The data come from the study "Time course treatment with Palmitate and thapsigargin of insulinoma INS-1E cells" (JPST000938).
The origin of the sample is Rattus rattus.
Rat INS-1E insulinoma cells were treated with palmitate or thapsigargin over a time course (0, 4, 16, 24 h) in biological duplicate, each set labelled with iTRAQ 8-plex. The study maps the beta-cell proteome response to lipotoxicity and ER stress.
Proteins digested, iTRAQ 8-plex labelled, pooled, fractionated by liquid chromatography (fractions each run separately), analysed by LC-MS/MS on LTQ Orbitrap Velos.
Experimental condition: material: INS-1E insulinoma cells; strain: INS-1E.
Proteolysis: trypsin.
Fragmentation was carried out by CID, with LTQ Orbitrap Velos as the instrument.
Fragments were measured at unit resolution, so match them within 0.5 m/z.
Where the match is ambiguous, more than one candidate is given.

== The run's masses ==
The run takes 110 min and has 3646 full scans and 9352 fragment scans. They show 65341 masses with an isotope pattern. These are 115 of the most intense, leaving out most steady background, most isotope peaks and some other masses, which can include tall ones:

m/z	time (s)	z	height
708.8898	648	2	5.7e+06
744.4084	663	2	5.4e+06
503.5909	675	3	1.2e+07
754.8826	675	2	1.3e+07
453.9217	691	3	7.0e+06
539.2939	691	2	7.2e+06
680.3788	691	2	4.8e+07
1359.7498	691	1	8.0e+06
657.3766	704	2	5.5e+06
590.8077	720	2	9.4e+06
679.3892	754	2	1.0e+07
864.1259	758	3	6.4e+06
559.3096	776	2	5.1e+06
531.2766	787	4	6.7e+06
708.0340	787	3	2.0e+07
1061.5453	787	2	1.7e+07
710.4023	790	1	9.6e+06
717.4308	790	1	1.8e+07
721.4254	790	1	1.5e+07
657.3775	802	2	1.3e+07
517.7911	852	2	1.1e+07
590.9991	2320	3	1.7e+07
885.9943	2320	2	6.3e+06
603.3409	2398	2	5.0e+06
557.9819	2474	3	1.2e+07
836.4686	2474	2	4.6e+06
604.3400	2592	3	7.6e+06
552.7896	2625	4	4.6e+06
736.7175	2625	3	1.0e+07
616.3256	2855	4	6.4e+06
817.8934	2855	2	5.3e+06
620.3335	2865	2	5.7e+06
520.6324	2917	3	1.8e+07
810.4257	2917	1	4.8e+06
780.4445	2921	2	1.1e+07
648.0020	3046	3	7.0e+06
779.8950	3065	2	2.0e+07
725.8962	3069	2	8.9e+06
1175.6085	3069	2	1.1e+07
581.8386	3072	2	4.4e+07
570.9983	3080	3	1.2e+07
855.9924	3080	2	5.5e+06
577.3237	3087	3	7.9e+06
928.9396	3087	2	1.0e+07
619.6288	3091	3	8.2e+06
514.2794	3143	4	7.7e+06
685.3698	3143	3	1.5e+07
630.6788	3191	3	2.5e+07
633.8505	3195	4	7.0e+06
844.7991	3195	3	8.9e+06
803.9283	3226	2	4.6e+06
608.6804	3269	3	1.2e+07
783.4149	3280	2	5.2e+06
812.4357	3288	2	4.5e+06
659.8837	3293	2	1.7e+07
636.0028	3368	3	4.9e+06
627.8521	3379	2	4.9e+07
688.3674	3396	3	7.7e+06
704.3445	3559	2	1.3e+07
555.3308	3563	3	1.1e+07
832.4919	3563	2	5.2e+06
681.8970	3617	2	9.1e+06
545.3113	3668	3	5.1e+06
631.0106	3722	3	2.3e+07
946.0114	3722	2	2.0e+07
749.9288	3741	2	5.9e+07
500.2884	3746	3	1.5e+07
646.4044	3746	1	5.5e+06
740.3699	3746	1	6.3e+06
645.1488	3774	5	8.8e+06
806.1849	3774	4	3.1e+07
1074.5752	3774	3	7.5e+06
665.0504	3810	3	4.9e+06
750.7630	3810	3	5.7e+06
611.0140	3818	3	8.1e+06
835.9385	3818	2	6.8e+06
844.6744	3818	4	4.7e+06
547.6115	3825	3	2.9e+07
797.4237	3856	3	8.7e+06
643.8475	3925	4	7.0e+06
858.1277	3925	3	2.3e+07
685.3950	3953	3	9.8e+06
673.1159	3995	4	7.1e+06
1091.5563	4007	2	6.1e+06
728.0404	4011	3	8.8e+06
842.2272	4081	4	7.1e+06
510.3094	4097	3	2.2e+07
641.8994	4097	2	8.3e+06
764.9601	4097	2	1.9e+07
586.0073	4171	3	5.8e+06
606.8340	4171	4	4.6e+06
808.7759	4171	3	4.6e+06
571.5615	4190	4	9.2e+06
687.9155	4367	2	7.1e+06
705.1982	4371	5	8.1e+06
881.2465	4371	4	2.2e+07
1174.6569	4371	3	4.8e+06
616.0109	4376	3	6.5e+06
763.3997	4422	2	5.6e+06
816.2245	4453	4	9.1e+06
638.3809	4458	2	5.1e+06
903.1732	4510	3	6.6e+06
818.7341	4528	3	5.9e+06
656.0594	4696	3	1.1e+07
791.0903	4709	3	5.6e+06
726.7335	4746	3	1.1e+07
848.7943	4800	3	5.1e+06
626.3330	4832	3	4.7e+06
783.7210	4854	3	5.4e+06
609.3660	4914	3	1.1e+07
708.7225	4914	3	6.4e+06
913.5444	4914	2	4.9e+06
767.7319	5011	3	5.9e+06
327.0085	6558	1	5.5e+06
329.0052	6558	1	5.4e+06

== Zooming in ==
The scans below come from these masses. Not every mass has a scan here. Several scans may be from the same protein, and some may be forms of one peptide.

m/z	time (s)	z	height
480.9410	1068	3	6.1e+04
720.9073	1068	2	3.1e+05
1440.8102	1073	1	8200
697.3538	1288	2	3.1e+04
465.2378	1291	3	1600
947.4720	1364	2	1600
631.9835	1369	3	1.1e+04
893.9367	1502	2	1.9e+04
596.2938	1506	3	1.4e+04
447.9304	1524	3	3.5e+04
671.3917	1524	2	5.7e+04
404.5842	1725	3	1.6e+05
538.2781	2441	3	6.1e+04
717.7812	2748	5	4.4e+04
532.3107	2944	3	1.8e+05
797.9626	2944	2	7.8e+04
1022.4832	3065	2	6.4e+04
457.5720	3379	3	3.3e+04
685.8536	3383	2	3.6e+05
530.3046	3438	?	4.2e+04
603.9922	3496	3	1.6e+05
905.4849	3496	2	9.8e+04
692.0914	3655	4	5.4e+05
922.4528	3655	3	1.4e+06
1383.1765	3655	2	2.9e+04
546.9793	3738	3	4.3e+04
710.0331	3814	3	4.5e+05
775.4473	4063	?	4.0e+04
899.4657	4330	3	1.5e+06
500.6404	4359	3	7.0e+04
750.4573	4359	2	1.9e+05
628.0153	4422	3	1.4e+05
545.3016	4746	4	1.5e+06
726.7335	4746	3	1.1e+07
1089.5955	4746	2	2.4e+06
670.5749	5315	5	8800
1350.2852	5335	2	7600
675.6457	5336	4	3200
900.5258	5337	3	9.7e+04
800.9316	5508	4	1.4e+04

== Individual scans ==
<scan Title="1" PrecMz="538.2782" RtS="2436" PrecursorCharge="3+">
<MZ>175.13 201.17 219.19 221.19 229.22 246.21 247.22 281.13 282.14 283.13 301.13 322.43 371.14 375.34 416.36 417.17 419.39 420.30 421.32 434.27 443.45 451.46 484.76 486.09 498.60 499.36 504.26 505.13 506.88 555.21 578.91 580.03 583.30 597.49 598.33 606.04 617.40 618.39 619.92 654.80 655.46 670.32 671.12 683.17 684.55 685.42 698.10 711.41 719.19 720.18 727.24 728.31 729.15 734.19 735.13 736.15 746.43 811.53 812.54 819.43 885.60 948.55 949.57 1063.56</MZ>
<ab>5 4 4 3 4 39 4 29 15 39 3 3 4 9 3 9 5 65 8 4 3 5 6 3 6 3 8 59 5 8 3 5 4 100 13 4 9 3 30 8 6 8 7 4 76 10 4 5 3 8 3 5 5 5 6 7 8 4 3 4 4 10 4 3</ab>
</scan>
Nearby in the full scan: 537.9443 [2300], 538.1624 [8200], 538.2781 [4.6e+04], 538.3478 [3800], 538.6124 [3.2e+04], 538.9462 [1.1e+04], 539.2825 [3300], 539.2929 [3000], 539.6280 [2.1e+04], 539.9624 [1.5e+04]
What each peak is:
175.13 → y1
229.22 → y2-NH3
246.21 → y2
375.34 → y3
420.30 → b1
421.32 → b1 M+1
434.27 → b4++
504.26 → y4
583.30 → b2
597.49 → y9++
617.40 → y5
618.39 → y5 M+1
619.92 → b7++
684.55 → b8++
711.41 → b3
720.18 → b9++
746.43 → y6
Candidate: [iTRAQ8plex]-DYQRELEEAR
Conf.: 99%

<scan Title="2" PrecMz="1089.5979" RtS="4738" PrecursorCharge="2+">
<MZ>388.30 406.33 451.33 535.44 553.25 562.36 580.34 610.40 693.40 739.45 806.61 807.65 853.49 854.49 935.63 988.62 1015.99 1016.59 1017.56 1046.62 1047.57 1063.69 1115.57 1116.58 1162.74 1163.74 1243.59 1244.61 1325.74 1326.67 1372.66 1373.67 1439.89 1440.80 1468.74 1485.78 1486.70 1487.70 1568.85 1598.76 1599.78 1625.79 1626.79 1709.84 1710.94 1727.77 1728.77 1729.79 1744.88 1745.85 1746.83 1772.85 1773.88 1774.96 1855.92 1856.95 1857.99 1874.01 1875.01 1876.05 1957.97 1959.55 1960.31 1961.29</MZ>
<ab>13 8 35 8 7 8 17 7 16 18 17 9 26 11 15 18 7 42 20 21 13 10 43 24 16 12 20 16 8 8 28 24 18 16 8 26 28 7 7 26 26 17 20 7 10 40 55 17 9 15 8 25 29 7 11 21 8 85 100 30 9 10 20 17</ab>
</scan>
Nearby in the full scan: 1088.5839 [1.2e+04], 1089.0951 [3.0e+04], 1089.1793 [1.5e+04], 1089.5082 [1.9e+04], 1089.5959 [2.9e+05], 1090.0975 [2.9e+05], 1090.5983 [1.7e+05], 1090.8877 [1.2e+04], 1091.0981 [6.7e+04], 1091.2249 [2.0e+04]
What each peak is:
406.33 → b1
451.33 → y1
535.44 → b2-H2O
553.25 → b2
562.36 → y2-H2O
580.34 → y2
610.40 → b3
693.40 → y3
739.45 → b4
806.61 → y4
807.65 → y4 M+1
853.49 → b5
854.49 → b5 M+1
935.63 → y5
1016.59 → b6
1017.56 → b6 M+1
1046.62 → y6-NH3
1047.57 → y6-NH3 M+1
1063.69 → y6
1115.57 → b7
1116.58 → b7 M+1
1162.74 → y7
1163.74 → y7 M+1
1243.59 → b8
1244.61 → b8 M+1
1325.74 → y8
1326.67 → y8 M+1
1372.66 → b9
1373.67 → b9 M+1
1439.89 → y9
1440.80 → y9 M+1
1468.74 → b10-NH3
1485.78 → b10
1486.70 → b10 M+1
1568.85 → y10
1598.76 → b11
1599.78 → b11 M+1
1625.79 → y11
1626.79 → y11 M+1
1709.84 → b12-H2O
1710.94 → b12-NH3
1727.77 → b12
1772.85 → y12
1773.88 → y12 M+1
Candidate: [iTRAQ8plex]-TFGENYVQELLEK[iTRAQ8plex]
Conf.: 99%

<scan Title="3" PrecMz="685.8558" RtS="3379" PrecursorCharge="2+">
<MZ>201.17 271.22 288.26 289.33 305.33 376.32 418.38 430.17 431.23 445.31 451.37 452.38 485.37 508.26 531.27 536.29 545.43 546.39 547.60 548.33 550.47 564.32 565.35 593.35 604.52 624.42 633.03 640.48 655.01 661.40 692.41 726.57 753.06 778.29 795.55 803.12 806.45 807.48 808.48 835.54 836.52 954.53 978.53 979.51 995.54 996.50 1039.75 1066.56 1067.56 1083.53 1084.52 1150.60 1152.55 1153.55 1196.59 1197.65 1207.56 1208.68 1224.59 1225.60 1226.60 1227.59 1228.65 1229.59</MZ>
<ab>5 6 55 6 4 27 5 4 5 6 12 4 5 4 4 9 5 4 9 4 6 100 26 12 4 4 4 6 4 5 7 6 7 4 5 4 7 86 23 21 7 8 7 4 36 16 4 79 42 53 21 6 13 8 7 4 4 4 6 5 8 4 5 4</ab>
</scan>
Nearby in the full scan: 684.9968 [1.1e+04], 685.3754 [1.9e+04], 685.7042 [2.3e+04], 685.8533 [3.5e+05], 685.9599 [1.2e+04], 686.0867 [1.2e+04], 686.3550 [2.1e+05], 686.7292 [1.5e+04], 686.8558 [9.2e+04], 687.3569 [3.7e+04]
What each peak is:
271.22 → y2-NH3
288.26 → y2
376.32 → b1
418.38 → y7++
508.26 → a2
536.29 → b2
564.32 → y4
593.35 → b3
661.40 → y5-H2O
692.41 → b4
807.48 → b5
808.48 → b5 M+1
835.54 → y7
836.52 → y7 M+1
954.53 → b6
978.53 → y8-NH3
979.51 → y8-NH3 M+1
995.54 → y8
996.50 → y8 M+1
1083.53 → b7
1084.52 → b7 M+1
1196.59 → b8
1197.65 → b8 M+1
Candidate: [iTRAQ8plex]-AC[Carbamidomethyl]GVDFEIR
Conf.: 99%

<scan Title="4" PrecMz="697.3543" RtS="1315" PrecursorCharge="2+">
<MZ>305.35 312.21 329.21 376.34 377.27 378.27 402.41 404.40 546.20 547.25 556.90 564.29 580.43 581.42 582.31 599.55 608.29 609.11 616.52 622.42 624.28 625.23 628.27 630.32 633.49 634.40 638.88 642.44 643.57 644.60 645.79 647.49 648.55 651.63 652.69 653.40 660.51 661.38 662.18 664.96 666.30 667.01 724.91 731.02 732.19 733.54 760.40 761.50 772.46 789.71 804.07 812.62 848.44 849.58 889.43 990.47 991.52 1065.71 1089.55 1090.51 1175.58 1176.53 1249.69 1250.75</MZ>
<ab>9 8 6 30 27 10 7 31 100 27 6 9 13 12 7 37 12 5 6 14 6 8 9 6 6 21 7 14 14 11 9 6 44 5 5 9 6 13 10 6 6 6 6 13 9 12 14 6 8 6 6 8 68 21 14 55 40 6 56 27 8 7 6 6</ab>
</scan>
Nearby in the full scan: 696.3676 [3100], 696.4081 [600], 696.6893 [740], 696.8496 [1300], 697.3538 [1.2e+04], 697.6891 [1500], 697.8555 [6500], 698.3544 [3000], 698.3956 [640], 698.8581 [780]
What each peak is:
312.21 → y3-NH3
329.21 → y3
376.34 → a1
404.40 → b1
546.20 → y5
547.25 → y5 M+1
616.52 → b3-H2O
634.40 → b3
661.38 → y6
733.54 → b4
760.40 → y7
761.50 → y7 M+1
848.44 → b5
849.58 → b5 M+1
889.43 → y8
990.47 → y9
991.52 → y9 M+1
1065.71 → b7
Candidate: [iTRAQ8plex]-VTEVDGC[Carbamidomethyl]PGR
Conf.: 99%

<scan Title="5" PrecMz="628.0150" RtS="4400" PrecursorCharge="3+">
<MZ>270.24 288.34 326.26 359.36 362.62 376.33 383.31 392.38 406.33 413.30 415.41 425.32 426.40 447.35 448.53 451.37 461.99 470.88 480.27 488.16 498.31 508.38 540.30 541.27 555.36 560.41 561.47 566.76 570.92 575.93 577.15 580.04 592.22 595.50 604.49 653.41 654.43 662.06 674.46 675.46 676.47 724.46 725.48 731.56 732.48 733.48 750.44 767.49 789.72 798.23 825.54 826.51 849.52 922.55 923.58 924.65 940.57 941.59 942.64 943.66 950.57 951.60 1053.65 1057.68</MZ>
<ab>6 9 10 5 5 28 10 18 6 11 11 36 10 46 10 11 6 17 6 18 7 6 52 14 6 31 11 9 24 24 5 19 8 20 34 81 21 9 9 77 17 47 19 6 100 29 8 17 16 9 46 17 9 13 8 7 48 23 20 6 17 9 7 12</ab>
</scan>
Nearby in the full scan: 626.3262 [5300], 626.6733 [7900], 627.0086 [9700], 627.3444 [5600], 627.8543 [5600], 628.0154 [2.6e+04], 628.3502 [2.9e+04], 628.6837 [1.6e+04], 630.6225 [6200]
What each peak is:
270.24 → y2-H2O
288.34 → y2
376.33 → b1
413.30 → y7++
425.32 → y3
426.40 → y3 M+1
447.35 → b2
448.53 → b2 M+1
461.99 → y8-H2O++
470.88 → y8++
540.30 → y4
541.27 → y4 M+1
560.41 → b3
561.47 → b3 M+1
570.92 → b9-H2O++
575.93 → y10++
580.04 → b9++
595.50 → y11-H2O++
604.49 → y11++
653.41 → y5
654.43 → y5 M+1
662.06 → y12++
675.46 → b4
676.47 → b4 M+1
724.46 → y6
725.48 → y6 M+1
732.48 → b5
733.48 → b5 M+1
798.23 → b13++
825.54 → y7
826.51 → y7 M+1
922.55 → y8-H2O
923.58 → y8-H2O M+1
940.57 → y8
941.59 → y8 M+1
1053.65 → y9
1057.68 → b8
Candidate: [iTRAQ8plex]-AALDGPLDTALDHLR
Conf.: 99%

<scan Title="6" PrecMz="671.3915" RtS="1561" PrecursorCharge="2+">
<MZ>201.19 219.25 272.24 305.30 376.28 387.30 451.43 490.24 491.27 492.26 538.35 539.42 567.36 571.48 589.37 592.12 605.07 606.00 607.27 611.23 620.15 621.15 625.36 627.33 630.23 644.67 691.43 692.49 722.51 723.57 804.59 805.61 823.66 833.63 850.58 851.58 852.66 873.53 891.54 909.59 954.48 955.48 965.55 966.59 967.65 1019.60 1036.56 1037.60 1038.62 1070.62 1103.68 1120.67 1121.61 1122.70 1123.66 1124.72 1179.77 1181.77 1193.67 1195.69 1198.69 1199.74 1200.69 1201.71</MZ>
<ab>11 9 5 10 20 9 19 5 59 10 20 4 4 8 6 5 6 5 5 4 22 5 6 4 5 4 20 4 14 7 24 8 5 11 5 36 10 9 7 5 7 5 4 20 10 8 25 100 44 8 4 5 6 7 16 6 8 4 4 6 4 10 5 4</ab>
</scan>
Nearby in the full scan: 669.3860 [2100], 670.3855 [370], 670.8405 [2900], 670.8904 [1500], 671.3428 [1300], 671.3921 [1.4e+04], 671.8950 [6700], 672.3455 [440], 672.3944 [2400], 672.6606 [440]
What each peak is:
376.28 → b1
451.43 → y1
491.27 → b2
492.26 → b2 M+1
538.35 → y2
539.42 → y2 M+1
691.43 → b4
692.49 → b4 M+1
722.51 → y4
723.57 → y4 M+1
804.59 → b5
805.61 → b5 M+1
833.63 → y5-H2O
851.58 → y5
852.66 → y5 M+1
873.53 → b6-H2O
891.54 → b6
966.59 → y6
967.65 → y6 M+1
Candidate: [iTRAQ8plex]-ADEALSK[iTRAQ8plex]
Conf.: 90%

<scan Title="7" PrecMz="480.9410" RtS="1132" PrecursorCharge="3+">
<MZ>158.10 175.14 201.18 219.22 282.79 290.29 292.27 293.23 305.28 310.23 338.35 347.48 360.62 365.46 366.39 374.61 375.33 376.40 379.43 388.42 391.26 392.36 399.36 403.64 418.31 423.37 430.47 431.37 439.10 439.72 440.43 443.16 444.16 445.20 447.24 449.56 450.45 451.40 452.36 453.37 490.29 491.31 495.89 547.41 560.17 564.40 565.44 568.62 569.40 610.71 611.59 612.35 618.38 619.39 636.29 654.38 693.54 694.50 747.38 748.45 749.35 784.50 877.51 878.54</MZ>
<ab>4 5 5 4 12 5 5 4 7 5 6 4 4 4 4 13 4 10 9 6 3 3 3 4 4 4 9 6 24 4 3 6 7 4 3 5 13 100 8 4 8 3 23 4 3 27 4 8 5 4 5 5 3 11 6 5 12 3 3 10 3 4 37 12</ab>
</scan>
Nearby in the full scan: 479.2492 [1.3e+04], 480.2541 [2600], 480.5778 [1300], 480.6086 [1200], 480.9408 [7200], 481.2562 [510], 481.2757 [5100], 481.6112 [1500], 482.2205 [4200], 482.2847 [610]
What each peak is:
282.79 → y2++
374.61 → b4++
376.40 → b1
430.47 → b5-H2O++
439.10 → b5++
451.40 → y1
452.36 → y1 M+1
490.29 → b2
491.31 → b2 M+1
495.89 → b6++
547.41 → y2-NH3
564.40 → y2
565.44 → y2 M+1
619.39 → b3
693.54 → y3
694.50 → y3 M+1
748.45 → b4
749.35 → b4 M+1
877.51 → b5
878.54 → b5 M+1
Candidate: [iTRAQ8plex]-ANEEELK[iTRAQ8plex]
Conf.: 98%

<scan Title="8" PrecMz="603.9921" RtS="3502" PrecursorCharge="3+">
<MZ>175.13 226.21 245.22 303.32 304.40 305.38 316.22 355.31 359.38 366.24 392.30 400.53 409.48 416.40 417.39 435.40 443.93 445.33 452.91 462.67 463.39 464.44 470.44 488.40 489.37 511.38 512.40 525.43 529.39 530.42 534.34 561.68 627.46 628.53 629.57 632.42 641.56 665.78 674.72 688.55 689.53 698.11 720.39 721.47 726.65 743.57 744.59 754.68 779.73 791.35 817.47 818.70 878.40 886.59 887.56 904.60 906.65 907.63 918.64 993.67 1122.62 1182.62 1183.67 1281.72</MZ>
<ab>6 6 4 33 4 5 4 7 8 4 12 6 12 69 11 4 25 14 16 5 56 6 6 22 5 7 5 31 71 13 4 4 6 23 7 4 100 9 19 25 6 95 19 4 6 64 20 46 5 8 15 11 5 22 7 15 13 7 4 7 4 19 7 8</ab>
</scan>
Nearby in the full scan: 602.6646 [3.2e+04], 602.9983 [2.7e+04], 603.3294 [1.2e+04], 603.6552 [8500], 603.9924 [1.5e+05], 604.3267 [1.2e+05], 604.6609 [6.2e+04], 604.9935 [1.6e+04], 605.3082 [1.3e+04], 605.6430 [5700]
What each peak is:
175.13 → y1
303.32 → y2
392.30 → b1
409.48 → b5++
416.40 → y3
417.39 → y3 M+1
435.40 → a2
443.93 → b6-H2O++
452.91 → b6++
463.39 → b2
464.44 → b2 M+1
488.40 → y8-H2O++
511.38 → y4-H2O
525.43 → b7-H2O++
529.39 → y4
530.42 → y4 M+1
534.34 → b7++
628.53 → y5
629.57 → y5 M+1
632.42 → b9-H2O++
641.56 → b9++
674.72 → y11++
688.55 → b4
689.53 → b4 M+1
698.11 → b10++
743.57 → y6
744.59 → y6 M+1
754.68 → b11++
817.47 → b5
886.59 → b6-H2O
904.60 → b6
906.65 → y7
907.63 → y7 M+1
993.67 → y8
1122.62 → y9
1182.62 → b8
1183.67 → b8 M+1
1281.72 → b9
Candidate: [iTRAQ8plex]-SAPQESYDVILQR
Conf.: 99%

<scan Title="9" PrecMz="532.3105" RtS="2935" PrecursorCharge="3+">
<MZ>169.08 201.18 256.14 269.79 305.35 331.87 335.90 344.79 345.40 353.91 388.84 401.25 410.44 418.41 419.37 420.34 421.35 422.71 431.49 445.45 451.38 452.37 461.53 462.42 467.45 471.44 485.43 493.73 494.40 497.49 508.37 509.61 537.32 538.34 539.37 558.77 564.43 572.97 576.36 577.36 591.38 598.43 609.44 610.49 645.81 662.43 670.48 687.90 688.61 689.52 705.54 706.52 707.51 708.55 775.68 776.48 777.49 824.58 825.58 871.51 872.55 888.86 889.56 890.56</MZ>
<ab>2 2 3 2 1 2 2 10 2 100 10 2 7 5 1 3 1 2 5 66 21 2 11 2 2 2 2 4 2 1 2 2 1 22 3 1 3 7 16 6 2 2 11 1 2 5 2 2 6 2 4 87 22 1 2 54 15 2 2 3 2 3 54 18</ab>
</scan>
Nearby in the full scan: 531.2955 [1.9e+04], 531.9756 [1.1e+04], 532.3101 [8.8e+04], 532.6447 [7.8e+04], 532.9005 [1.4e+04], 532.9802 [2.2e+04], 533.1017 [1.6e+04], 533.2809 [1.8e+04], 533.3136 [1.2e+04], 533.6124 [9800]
What each peak is:
344.79 → y4-H2O++
353.91 → y4++
445.45 → b5++
451.38 → y1
493.73 → b6++
609.44 → y3
610.49 → y3 M+1
706.52 → y4
707.51 → y4 M+1
871.51 → b5-H2O
872.55 → b5-H2O M+1
889.56 → b5
890.56 → b5 M+1
Candidate: [iTRAQ8plex]-M[Oxidation]SRPPPTGK[iTRAQ8plex]
Conf.: 99%

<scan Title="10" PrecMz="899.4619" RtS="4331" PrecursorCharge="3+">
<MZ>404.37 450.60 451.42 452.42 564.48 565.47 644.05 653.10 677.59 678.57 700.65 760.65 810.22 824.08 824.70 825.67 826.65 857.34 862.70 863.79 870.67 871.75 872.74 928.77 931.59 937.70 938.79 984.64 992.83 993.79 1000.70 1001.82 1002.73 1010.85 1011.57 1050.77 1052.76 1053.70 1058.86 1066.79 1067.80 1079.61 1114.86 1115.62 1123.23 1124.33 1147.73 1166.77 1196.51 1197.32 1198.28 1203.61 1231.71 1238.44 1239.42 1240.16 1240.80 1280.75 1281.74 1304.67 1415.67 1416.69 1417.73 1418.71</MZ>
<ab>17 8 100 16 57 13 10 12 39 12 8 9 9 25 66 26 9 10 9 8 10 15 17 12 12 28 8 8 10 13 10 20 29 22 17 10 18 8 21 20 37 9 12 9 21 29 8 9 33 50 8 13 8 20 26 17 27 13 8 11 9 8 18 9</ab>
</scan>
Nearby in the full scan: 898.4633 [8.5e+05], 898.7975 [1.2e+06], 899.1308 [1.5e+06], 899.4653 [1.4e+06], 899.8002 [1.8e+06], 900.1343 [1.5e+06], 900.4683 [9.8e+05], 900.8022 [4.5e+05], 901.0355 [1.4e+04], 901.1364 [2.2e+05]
What each peak is:
451.42 → y1
452.42 → y1 M+1
677.59 → y3
678.57 → y3 M+1
824.70 → y4
870.67 → b12-H2O++
1001.82 → b14-H2O++
1010.85 → y6 or b14++
1066.79 → a6
1114.86 → b16-H2O++
Candidate: [iTRAQ8plex]-HYGYLRFDAC[Carbamidomethyl]VADFPEK[iTRAQ8plex]
Conf.: 65%
Alternative assignments: another sequence or form [35%]

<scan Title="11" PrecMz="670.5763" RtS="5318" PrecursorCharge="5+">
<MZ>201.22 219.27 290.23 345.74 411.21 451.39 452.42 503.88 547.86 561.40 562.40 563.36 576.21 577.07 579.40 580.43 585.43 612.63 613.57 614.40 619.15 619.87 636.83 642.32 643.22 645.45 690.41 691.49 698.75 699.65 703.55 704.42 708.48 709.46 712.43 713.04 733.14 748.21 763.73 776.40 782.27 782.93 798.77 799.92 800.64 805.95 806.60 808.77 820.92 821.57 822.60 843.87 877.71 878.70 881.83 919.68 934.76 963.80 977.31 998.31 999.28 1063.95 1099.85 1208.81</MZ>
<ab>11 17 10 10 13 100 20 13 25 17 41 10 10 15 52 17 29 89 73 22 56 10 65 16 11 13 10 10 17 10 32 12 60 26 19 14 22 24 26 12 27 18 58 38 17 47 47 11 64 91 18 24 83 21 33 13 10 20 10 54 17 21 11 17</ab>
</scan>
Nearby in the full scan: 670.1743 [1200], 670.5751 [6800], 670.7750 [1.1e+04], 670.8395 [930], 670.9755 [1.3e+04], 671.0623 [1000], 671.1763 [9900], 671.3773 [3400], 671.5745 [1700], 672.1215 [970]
What each peak is:
290.23 → y2++
451.39 → y1
561.40 → y2-H2O
577.07 → y7++
579.40 → y2
580.43 → y2 M+1
612.63 → y8++
642.32 → b6++
708.48 → y3
709.46 → y3 M+1
712.43 → y10++
748.21 → y11++
763.73 → b8++
776.40 → b4-H2O
798.77 → y12++
820.92 → b9++
821.57 → y4
822.60 → y4 M+1
877.71 → b10++
934.76 → y5
963.80 → b12++
977.31 → y15++
998.31 → b13-H2O++
1063.95 → b14++
Candidate: [iTRAQ8plex]-M[Oxidation]LNDK[iTRAQ8plex]GLEDITASIAM[Oxidation]AIIEQK[iTRAQ8plex]
Conf.: 99%

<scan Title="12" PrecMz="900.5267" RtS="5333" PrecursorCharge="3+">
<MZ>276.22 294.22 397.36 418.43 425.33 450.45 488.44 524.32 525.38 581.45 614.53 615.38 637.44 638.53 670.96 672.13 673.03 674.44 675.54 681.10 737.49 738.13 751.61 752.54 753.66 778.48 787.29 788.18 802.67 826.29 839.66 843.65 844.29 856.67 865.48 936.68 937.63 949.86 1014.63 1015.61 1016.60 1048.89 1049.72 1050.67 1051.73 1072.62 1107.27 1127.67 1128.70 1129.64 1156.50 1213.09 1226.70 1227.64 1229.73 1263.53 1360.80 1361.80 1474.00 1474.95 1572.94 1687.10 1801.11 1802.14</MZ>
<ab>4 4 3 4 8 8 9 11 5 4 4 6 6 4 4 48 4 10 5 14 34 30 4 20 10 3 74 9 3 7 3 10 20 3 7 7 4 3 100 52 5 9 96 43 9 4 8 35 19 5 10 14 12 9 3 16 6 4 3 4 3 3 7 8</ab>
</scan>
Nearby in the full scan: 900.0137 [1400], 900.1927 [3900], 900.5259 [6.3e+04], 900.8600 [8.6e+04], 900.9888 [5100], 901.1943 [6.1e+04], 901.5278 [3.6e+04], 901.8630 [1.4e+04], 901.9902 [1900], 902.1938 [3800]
What each peak is:
276.22 → y2
418.43 → b1
450.45 → y8++
488.44 → y4
581.45 → b2
674.44 → y6
675.54 → y6 M+1
681.10 → b10++
737.49 → b11++
751.61 → b4
787.29 → b12++
826.29 → y15++
843.65 → b13++
936.68 → b6
937.63 → b6 M+1
949.86 → b15++
1014.63 → y9
1015.61 → y9 M+1
1049.72 → b7
1050.67 → b7 M+1
1127.67 → y10
1156.50 → b19++
1213.09 → b20++
1226.70 → y11
1227.64 → y11 M+1
1229.73 → b9-H2O
1263.53 → b21++
1360.80 → b10
1361.80 → b10 M+1
1474.00 → b11
1474.95 → b11 M+1
1572.94 → b12
1801.11 → b14
1802.14 → b14 M+1
Candidate: [iTRAQ8plex]-LYGIQGIPTLIVLDPQGEVITR
Conf.: 99%

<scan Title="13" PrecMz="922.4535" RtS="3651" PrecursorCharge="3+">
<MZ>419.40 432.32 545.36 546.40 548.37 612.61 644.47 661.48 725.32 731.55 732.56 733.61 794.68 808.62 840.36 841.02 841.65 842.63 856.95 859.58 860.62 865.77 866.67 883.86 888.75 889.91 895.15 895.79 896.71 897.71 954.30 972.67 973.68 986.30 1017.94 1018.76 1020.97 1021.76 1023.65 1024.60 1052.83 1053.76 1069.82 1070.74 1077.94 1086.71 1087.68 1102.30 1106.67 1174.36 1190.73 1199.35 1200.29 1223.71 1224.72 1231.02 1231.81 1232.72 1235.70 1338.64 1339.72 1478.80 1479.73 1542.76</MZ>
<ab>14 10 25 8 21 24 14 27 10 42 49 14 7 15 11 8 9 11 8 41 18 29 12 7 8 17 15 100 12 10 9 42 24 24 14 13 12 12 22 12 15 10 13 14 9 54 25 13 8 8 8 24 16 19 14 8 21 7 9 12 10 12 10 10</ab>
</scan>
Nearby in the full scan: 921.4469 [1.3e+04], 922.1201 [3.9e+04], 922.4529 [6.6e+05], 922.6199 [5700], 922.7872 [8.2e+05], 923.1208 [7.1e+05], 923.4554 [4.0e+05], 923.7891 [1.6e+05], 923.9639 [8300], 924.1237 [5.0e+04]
What each peak is:
419.40 → b1
432.32 → y3
545.36 → y4
546.40 → y4 M+1
548.37 → b2
612.61 → y10++
644.47 → y5
661.48 → b3
731.55 → y6
732.56 → b4
733.61 → b4 M+1
840.36 → b11++
859.58 → y7
860.62 → y7 M+1
954.30 → b13++
972.67 → y8
973.68 → y8 M+1
1017.94 → b14++ or y16++
1023.65 → b6
1024.60 → b6 M+1
1086.71 → y9
1087.68 → y9 M+1
1102.30 → b16-H2O++
1174.36 → y19++
1223.71 → y10
1224.72 → y10 M+1
1231.81 → b18++
1338.64 → y11
1339.72 → y11 M+1
1542.76 → b10
Candidate: [iTRAQ8plex]-NELAYQM[Oxidation]EQDHNLQSVLQER
Conf.: 99%

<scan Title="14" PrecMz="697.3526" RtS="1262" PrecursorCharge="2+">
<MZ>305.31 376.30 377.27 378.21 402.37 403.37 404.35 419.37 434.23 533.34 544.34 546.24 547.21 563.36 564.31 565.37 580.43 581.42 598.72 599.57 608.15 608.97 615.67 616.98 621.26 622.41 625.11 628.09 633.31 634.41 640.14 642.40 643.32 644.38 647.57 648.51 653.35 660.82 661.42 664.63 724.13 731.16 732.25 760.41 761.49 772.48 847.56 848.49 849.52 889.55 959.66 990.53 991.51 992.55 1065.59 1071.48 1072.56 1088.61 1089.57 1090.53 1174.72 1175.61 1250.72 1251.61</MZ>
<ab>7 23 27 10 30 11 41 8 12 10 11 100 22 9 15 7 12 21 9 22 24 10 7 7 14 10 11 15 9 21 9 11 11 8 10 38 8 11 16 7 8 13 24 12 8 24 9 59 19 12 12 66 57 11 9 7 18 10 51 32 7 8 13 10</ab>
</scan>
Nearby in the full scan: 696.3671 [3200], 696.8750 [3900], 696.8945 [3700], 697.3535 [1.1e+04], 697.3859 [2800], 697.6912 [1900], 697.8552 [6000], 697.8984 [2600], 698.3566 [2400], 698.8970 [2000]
The same precursor as scan 4. Shared peaks include that scan's b3, b5, b7, y5, y6, y7, y8 and y9.
What each peak is:
376.30 → a1
404.35 → b1
546.24 → y5
547.21 → y5 M+1
634.41 → b3
643.32 → y6-H2O
661.42 → y6
760.41 → y7
761.49 → y7 M+1
848.49 → b5
849.52 → b5 M+1
889.55 → y8
990.53 → y9
1065.59 → b7
Candidate: [iTRAQ8plex]-VTEVDGC[Carbamidomethyl]PGR
Conf.: 99%

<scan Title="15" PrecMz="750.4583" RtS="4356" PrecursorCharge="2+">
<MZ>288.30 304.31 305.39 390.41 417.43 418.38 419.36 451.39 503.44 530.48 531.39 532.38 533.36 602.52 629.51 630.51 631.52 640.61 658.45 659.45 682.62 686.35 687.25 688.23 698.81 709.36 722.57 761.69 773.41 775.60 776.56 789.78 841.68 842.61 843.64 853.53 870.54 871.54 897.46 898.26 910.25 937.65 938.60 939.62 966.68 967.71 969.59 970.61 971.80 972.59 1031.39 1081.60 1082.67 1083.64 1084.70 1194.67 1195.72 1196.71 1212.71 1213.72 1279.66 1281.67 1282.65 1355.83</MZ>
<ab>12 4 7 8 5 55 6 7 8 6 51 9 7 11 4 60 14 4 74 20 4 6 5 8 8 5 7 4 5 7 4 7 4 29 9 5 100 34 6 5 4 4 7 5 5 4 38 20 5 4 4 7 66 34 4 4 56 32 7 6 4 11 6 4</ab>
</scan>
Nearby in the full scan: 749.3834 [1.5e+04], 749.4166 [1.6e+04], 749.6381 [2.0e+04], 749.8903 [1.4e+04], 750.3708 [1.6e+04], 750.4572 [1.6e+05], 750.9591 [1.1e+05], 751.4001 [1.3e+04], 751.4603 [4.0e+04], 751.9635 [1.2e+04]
What each peak is:
288.30 → y2
390.41 → a1
417.43 → y3
418.38 → b1
419.36 → b1 M+1
503.44 → a2
531.39 → b2
532.38 → b2 M+1
602.52 → a3
630.51 → b3
631.52 → b3 M+1
658.45 → y5
659.45 → y5 M+1
773.41 → y6
842.61 → b5
843.64 → b5 M+1
853.53 → y7-NH3
870.54 → y7
871.54 → y7 M+1
937.65 → b6-H2O
969.59 → y8
970.61 → y8 M+1
1082.67 → y9
1194.67 → b8-H2O
1195.72 → b8-NH3
1196.71 → b8-NH3 M+1
1212.71 → b8
1213.72 → b8 M+1
Candidate: [iTRAQ8plex]-LLVPDIQEIR
Conf.: 98%

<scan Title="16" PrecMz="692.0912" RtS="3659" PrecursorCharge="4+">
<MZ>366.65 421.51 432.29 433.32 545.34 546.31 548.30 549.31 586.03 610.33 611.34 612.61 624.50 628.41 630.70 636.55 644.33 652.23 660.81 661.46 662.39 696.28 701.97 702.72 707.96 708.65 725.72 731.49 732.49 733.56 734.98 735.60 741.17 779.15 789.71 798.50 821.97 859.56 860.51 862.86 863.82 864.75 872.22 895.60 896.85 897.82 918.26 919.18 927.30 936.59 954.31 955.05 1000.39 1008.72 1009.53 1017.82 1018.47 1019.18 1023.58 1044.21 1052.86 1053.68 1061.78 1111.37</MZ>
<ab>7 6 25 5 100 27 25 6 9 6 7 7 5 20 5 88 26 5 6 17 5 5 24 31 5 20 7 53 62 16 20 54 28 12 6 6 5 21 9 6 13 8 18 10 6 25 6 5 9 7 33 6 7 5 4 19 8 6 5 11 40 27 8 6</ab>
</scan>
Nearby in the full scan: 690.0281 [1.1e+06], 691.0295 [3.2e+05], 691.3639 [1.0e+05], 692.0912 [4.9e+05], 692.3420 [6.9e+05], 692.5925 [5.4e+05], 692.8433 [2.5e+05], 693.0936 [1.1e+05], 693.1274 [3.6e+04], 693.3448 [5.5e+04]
The same neutral mass as scan 13, at another charge and at about the same time. Recurring here: scan 13's b6, b13++, y3, y4, y5, y6, y7 and y10++.
What each peak is:
432.29 → y3
433.32 → y3 M+1
545.34 → y4
546.31 → y4 M+1
548.30 → b2
549.31 → b2 M+1
586.03 → b7++
612.61 → y10++
644.33 → y5
661.46 → b3
662.39 → b3 M+1
702.72 → y17+++
731.49 → y6
732.49 → b4
733.56 → b4 M+1
798.50 → y13++
859.56 → y7
860.51 → y7 M+1
872.22 → y14++
895.60 → b5
897.82 → b12++
954.31 → b13++
1018.47 → b14++
1023.58 → b6
1044.21 → y17-H2O++
1052.86 → y17++ or b15-H2O++
1061.78 → b15++
Candidate: [iTRAQ8plex]-NELAYQM[Oxidation]EQDHNLQSVLQER
Conf.: 99%

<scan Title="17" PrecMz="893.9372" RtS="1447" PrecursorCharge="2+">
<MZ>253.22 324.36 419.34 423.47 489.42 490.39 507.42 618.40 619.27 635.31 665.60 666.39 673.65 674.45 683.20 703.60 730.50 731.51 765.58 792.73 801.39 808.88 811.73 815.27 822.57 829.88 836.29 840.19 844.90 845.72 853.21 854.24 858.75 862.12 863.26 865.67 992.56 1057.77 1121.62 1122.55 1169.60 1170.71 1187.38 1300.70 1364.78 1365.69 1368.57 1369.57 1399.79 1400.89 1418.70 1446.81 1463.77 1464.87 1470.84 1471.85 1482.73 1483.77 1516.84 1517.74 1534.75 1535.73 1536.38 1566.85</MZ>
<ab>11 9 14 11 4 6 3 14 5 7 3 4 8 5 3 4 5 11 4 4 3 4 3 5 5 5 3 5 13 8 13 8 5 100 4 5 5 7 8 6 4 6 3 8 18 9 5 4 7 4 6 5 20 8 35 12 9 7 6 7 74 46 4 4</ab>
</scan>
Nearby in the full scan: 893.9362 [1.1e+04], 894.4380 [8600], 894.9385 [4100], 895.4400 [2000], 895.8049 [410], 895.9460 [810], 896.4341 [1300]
What each peak is:
253.22 → y2
324.36 → y3
419.34 → b1
423.47 → y4
490.39 → b2
618.40 → b3
619.27 → b3 M+1
666.39 → y6
703.60 → a4
731.51 → b4
992.56 → b6
1121.62 → b7
1122.55 → b7 M+1
1169.60 → y10
1364.78 → b9
1365.69 → b9 M+1
1446.81 → b10-NH3
1463.77 → b10
1464.87 → b10 M+1
1516.84 → b11-H2O
1517.74 → b11-NH3
1534.75 → b11
1535.73 → b11 M+1
Candidate: [iTRAQ8plex]-NAQLNM[Oxidation]EQDVAPH
Conf.: 99%

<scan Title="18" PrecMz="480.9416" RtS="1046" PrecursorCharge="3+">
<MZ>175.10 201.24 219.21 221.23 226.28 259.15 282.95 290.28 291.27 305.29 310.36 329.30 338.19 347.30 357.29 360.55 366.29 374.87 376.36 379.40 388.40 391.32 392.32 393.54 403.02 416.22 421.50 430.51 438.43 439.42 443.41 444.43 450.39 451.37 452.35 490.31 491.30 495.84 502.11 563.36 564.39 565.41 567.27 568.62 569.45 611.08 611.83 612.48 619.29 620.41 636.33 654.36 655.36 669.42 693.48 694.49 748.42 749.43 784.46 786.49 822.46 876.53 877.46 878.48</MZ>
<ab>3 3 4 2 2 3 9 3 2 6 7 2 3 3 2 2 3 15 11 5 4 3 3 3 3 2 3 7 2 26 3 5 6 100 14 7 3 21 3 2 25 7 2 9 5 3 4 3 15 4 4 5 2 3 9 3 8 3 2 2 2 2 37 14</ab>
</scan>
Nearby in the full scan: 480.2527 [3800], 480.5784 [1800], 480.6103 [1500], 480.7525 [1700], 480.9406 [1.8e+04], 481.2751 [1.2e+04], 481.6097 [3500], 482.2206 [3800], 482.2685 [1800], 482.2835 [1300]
The same precursor as scan 7. Recurring here: scan 7's b4++, b5, b5++, b6++, y1, y2, y2++ and y3.
What each peak is:
282.95 → y2++
374.87 → b4++
376.36 → b1
439.42 → b5++
451.37 → y1
452.35 → y1 M+1
490.31 → b2
491.30 → b2 M+1
495.84 → b6++
564.39 → y2
565.41 → y2 M+1
619.29 → b3
620.41 → b3 M+1
693.48 → y3
694.49 → y3 M+1
748.42 → b4
749.43 → b4 M+1
822.46 → y4
877.46 → b5
878.48 → b5 M+1
Candidate: [iTRAQ8plex]-ANEEELK[iTRAQ8plex]
Conf.: 99%

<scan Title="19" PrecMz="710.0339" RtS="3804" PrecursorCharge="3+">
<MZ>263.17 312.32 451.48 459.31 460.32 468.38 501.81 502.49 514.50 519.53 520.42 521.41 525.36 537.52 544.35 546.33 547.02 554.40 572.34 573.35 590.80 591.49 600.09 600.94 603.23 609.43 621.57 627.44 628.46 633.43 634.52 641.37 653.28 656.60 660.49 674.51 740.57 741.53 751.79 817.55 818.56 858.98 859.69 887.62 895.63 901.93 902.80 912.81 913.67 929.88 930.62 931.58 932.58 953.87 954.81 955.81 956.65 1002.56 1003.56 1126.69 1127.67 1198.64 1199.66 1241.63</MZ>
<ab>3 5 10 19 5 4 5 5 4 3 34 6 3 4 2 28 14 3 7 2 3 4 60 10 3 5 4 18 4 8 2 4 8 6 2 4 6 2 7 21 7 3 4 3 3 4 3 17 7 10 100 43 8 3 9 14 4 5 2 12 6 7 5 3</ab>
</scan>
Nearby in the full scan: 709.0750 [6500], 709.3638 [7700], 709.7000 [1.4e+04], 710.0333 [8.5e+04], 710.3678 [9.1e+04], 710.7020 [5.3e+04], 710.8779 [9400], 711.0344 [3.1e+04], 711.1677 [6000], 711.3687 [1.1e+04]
What each peak is: none
Candidate: no confident match

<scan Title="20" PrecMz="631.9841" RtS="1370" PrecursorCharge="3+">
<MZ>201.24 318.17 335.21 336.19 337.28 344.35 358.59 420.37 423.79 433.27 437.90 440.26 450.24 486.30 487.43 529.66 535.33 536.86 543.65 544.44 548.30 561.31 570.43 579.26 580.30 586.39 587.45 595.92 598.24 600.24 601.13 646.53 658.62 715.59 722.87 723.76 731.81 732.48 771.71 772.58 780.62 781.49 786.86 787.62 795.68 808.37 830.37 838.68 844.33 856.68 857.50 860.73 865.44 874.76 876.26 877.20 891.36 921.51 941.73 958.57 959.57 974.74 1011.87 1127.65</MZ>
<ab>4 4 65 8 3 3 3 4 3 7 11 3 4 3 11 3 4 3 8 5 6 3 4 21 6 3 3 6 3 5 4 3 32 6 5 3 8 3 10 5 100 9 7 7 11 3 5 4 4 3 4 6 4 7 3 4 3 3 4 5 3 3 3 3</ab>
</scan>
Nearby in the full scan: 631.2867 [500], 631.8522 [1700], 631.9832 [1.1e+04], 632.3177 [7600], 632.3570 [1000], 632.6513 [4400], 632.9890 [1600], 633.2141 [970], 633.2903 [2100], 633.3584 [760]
What each peak is:
335.21 → y2
437.90 → b5++
450.24 → y3
487.43 → b6++
579.26 → y4
580.30 → y4 M+1
646.53 → b3
658.62 → b9++
771.71 → b11-H2O++
780.62 → b11++
808.37 → y6
857.50 → b5-NH3
921.51 → y7
Candidate: [iTRAQ8plex]-QGRVEVLNDEDC[Carbamidomethyl]R
Conf.: 99%

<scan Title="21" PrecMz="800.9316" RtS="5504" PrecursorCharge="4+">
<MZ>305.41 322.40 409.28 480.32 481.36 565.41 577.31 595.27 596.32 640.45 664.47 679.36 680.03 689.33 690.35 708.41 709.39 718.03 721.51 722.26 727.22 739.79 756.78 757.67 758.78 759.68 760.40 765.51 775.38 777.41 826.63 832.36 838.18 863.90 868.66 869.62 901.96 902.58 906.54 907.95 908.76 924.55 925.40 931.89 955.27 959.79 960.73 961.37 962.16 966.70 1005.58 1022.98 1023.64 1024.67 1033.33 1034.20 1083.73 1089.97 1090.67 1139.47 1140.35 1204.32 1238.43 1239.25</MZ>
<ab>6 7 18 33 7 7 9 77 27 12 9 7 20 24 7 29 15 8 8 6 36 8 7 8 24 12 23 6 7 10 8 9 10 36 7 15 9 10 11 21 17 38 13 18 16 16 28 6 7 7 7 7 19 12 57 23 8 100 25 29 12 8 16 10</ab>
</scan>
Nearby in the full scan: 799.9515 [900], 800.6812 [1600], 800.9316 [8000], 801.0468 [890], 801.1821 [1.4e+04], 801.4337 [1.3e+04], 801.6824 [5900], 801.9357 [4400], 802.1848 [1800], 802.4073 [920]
What each peak is:
322.40 → y2
409.28 → y3
480.32 → y4
481.36 → y4 M+1
565.41 → b2
577.31 → y5-H2O
595.27 → y5
596.32 → y5 M+1
664.47 → b3
708.41 → y6
709.39 → y6 M+1
721.51 → b4
758.78 → b8++
777.41 → y7-H2O
868.66 → b5
901.96 → b11++
906.54 → y8-H2O
924.55 → y8
925.40 → y8 M+1
959.79 → b12++
1005.58 → y9-H2O
1023.64 → y9
1024.67 → y9 M+1
1033.33 → b13++
1083.73 → b7
1089.97 → b14++
1139.47 → b15++
1238.43 → b17-H2O++
Candidate: [iTRAQ8plex]-FLVGFTNK[iTRAQ8plex]GTEDFIVESLDASFR
Conf.: 99%

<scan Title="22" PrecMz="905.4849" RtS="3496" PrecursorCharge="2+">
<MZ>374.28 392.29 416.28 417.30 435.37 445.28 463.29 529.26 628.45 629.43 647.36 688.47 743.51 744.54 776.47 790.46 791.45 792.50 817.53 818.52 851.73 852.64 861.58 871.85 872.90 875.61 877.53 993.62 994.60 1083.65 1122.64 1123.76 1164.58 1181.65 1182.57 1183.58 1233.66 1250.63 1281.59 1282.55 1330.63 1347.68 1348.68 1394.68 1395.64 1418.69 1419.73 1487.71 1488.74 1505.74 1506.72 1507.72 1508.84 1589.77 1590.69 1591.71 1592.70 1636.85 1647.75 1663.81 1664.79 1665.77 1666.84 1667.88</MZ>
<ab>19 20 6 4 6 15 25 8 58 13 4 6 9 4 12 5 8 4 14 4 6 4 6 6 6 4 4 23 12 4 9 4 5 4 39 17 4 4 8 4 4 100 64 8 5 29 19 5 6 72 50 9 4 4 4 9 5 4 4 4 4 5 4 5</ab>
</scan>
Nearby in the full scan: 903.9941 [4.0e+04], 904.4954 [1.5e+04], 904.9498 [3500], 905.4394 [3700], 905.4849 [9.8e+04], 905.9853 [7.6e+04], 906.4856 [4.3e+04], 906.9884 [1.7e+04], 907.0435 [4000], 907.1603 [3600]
The same neutral mass as scan 8, in a different charge state and at about the same time. Recurring here: scan 8's b8, b9, y3, y4, y5, y6, y8 and y9.
What each peak is:
392.29 → b1
416.28 → y3
435.37 → a2
445.28 → b2-H2O
463.29 → b2
529.26 → y4
628.45 → y5
629.43 → y5 M+1
688.47 → b4
743.51 → y6
744.54 → y6 M+1
817.53 → b5
818.52 → b5 M+1
993.62 → y8
994.60 → y8 M+1
1122.64 → y9
1123.76 → y9 M+1
1164.58 → b8-H2O
1182.57 → b8
1183.58 → b8 M+1
1233.66 → y10-NH3
1250.63 → y10
1281.59 → b9
1282.55 → b9 M+1
1330.63 → y11-NH3
1347.68 → y11
1348.68 → y11 M+1
1394.68 → b10
1395.64 → b10 M+1
1418.69 → y12
1419.73 → y12 M+1
Candidate: [iTRAQ8plex]-SAPQESYDVILQR
Conf.: 99%

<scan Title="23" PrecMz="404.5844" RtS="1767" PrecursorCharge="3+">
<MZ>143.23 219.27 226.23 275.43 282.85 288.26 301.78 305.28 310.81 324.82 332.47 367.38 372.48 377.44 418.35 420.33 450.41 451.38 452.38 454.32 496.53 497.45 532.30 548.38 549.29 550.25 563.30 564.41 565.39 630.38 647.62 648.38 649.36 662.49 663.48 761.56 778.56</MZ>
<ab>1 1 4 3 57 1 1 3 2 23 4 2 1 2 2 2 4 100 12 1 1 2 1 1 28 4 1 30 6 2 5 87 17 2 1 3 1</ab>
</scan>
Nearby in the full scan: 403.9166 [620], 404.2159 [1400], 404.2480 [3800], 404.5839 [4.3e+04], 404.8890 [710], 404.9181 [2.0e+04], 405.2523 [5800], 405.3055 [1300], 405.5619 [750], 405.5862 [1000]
What each peak is: none
Candidate: no confident match

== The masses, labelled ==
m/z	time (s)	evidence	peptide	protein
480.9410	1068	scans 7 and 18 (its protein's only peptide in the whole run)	[iTRAQ8plex]-ANEEELK[iTRAQ8plex]	Psmd6 (rests on one peptide)
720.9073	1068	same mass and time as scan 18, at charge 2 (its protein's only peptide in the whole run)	[iTRAQ8plex]-ANEEELK[iTRAQ8plex]	Psmd6 (rests on one peptide)
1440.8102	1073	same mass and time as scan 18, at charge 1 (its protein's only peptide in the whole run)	[iTRAQ8plex]-ANEEELK[iTRAQ8plex]	Psmd6 (rests on one peptide)
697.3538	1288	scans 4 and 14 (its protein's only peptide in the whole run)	[iTRAQ8plex]-VTEVDGC[Carbamidomethyl]PGR	Nfxl1 (rests on one peptide)
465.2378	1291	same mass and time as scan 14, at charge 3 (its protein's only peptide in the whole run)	[iTRAQ8plex]-VTEVDGC[Carbamidomethyl]PGR	Nfxl1 (rests on one peptide)
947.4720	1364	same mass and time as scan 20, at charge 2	[iTRAQ8plex]-QGRVEVLNDEDC[Carbamidomethyl]R	Nxn
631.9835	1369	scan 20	[iTRAQ8plex]-QGRVEVLNDEDC[Carbamidomethyl]R	Nxn
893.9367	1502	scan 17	[iTRAQ8plex]-NAQLNM[Oxidation]EQDVAPH	Nampt
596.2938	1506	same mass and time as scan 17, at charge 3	[iTRAQ8plex]-NAQLNM[Oxidation]EQDVAPH	Nampt
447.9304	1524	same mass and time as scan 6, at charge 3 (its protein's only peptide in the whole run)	[iTRAQ8plex]-ADEALSK[iTRAQ8plex]	Msh6 (rests on one peptide)
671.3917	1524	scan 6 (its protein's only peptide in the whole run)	[iTRAQ8plex]-ADEALSK[iTRAQ8plex]	Msh6 (rests on one peptide)
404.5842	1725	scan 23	no label	-
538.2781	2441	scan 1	[iTRAQ8plex]-DYQRELEEAR	Myh10
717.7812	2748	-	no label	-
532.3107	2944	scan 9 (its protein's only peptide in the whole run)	[iTRAQ8plex]-M[Oxidation]SRPPPTGK[iTRAQ8plex]	Rock2 (rests on one peptide)
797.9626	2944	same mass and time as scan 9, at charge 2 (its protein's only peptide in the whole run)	[iTRAQ8plex]-M[Oxidation]SRPPPTGK[iTRAQ8plex]	Rock2 (rests on one peptide)
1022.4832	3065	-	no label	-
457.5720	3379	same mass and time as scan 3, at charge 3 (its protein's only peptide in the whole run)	[iTRAQ8plex]-AC[Carbamidomethyl]GVDFEIR	Arrb2 (rests on one peptide)
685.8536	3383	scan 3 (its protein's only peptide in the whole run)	[iTRAQ8plex]-AC[Carbamidomethyl]GVDFEIR	Arrb2 (rests on one peptide)
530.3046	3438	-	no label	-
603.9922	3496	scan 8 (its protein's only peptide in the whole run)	[iTRAQ8plex]-SAPQESYDVILQR	Magi3 (rests on one peptide)
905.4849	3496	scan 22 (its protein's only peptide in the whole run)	[iTRAQ8plex]-SAPQESYDVILQR	Magi3 (rests on one peptide)
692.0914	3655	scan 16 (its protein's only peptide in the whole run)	[iTRAQ8plex]-NELAYQM[Oxidation]EQDHNLQSVLQER	Dhx9 (rests on one peptide)
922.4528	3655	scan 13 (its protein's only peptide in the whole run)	[iTRAQ8plex]-NELAYQM[Oxidation]EQDHNLQSVLQER	Dhx9 (rests on one peptide)
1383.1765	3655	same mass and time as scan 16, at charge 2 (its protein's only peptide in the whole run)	[iTRAQ8plex]-NELAYQM[Oxidation]EQDHNLQSVLQER	Dhx9 (rests on one peptide)
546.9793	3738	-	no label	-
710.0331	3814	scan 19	no label	-
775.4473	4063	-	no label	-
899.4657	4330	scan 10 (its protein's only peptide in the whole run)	[iTRAQ8plex]-HYGYLRFDAC[Carbamidomethyl]VADFPEK[iTRAQ8plex] (uncertain)	Snx17, if the peptide is right (rests on one peptide)
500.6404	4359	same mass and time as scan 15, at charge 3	[iTRAQ8plex]-LLVPDIQEIR	Kif1a
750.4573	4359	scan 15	[iTRAQ8plex]-LLVPDIQEIR	Kif1a
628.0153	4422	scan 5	[iTRAQ8plex]-AALDGPLDTALDHLR	Kif1a
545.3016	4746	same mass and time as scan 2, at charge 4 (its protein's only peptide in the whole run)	[iTRAQ8plex]-TFGENYVQELLEK[iTRAQ8plex]	Plpbp (rests on one peptide)
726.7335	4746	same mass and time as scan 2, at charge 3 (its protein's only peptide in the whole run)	[iTRAQ8plex]-TFGENYVQELLEK[iTRAQ8plex]	Plpbp (rests on one peptide)
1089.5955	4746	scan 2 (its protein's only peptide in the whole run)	[iTRAQ8plex]-TFGENYVQELLEK[iTRAQ8plex]	Plpbp (rests on one peptide)
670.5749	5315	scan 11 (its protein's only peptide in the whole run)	[iTRAQ8plex]-M[Oxidation]LNDK[iTRAQ8plex]GLEDITASIAM[Oxidation]AIIEQK[iTRAQ8plex]	Gemin4 (rests on one peptide)
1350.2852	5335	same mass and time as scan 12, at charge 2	[iTRAQ8plex]-LYGIQGIPTLIVLDPQGEVITR	Nxn
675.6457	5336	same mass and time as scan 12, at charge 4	[iTRAQ8plex]-LYGIQGIPTLIVLDPQGEVITR	Nxn
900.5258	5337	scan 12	[iTRAQ8plex]-LYGIQGIPTLIVLDPQGEVITR	Nxn
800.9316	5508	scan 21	[iTRAQ8plex]-FLVGFTNK[iTRAQ8plex]GTEDFIVESLDASFR	Ssr1

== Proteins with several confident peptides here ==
- Scans 5 and 15: 2 peptides of Kinesin-like protein KIF1A (Kif1a, F1M4A4, Rattus norvegicus). These scans cover residues 989-1003 and 1579-1588 of its 1707 residues.
- Scans 12 and 20: 2 peptides of Nucleoredoxin (Nxn, A0A8I6A4C2, Rattus norvegicus). These scans cover residues 269-303 of its 435 residues.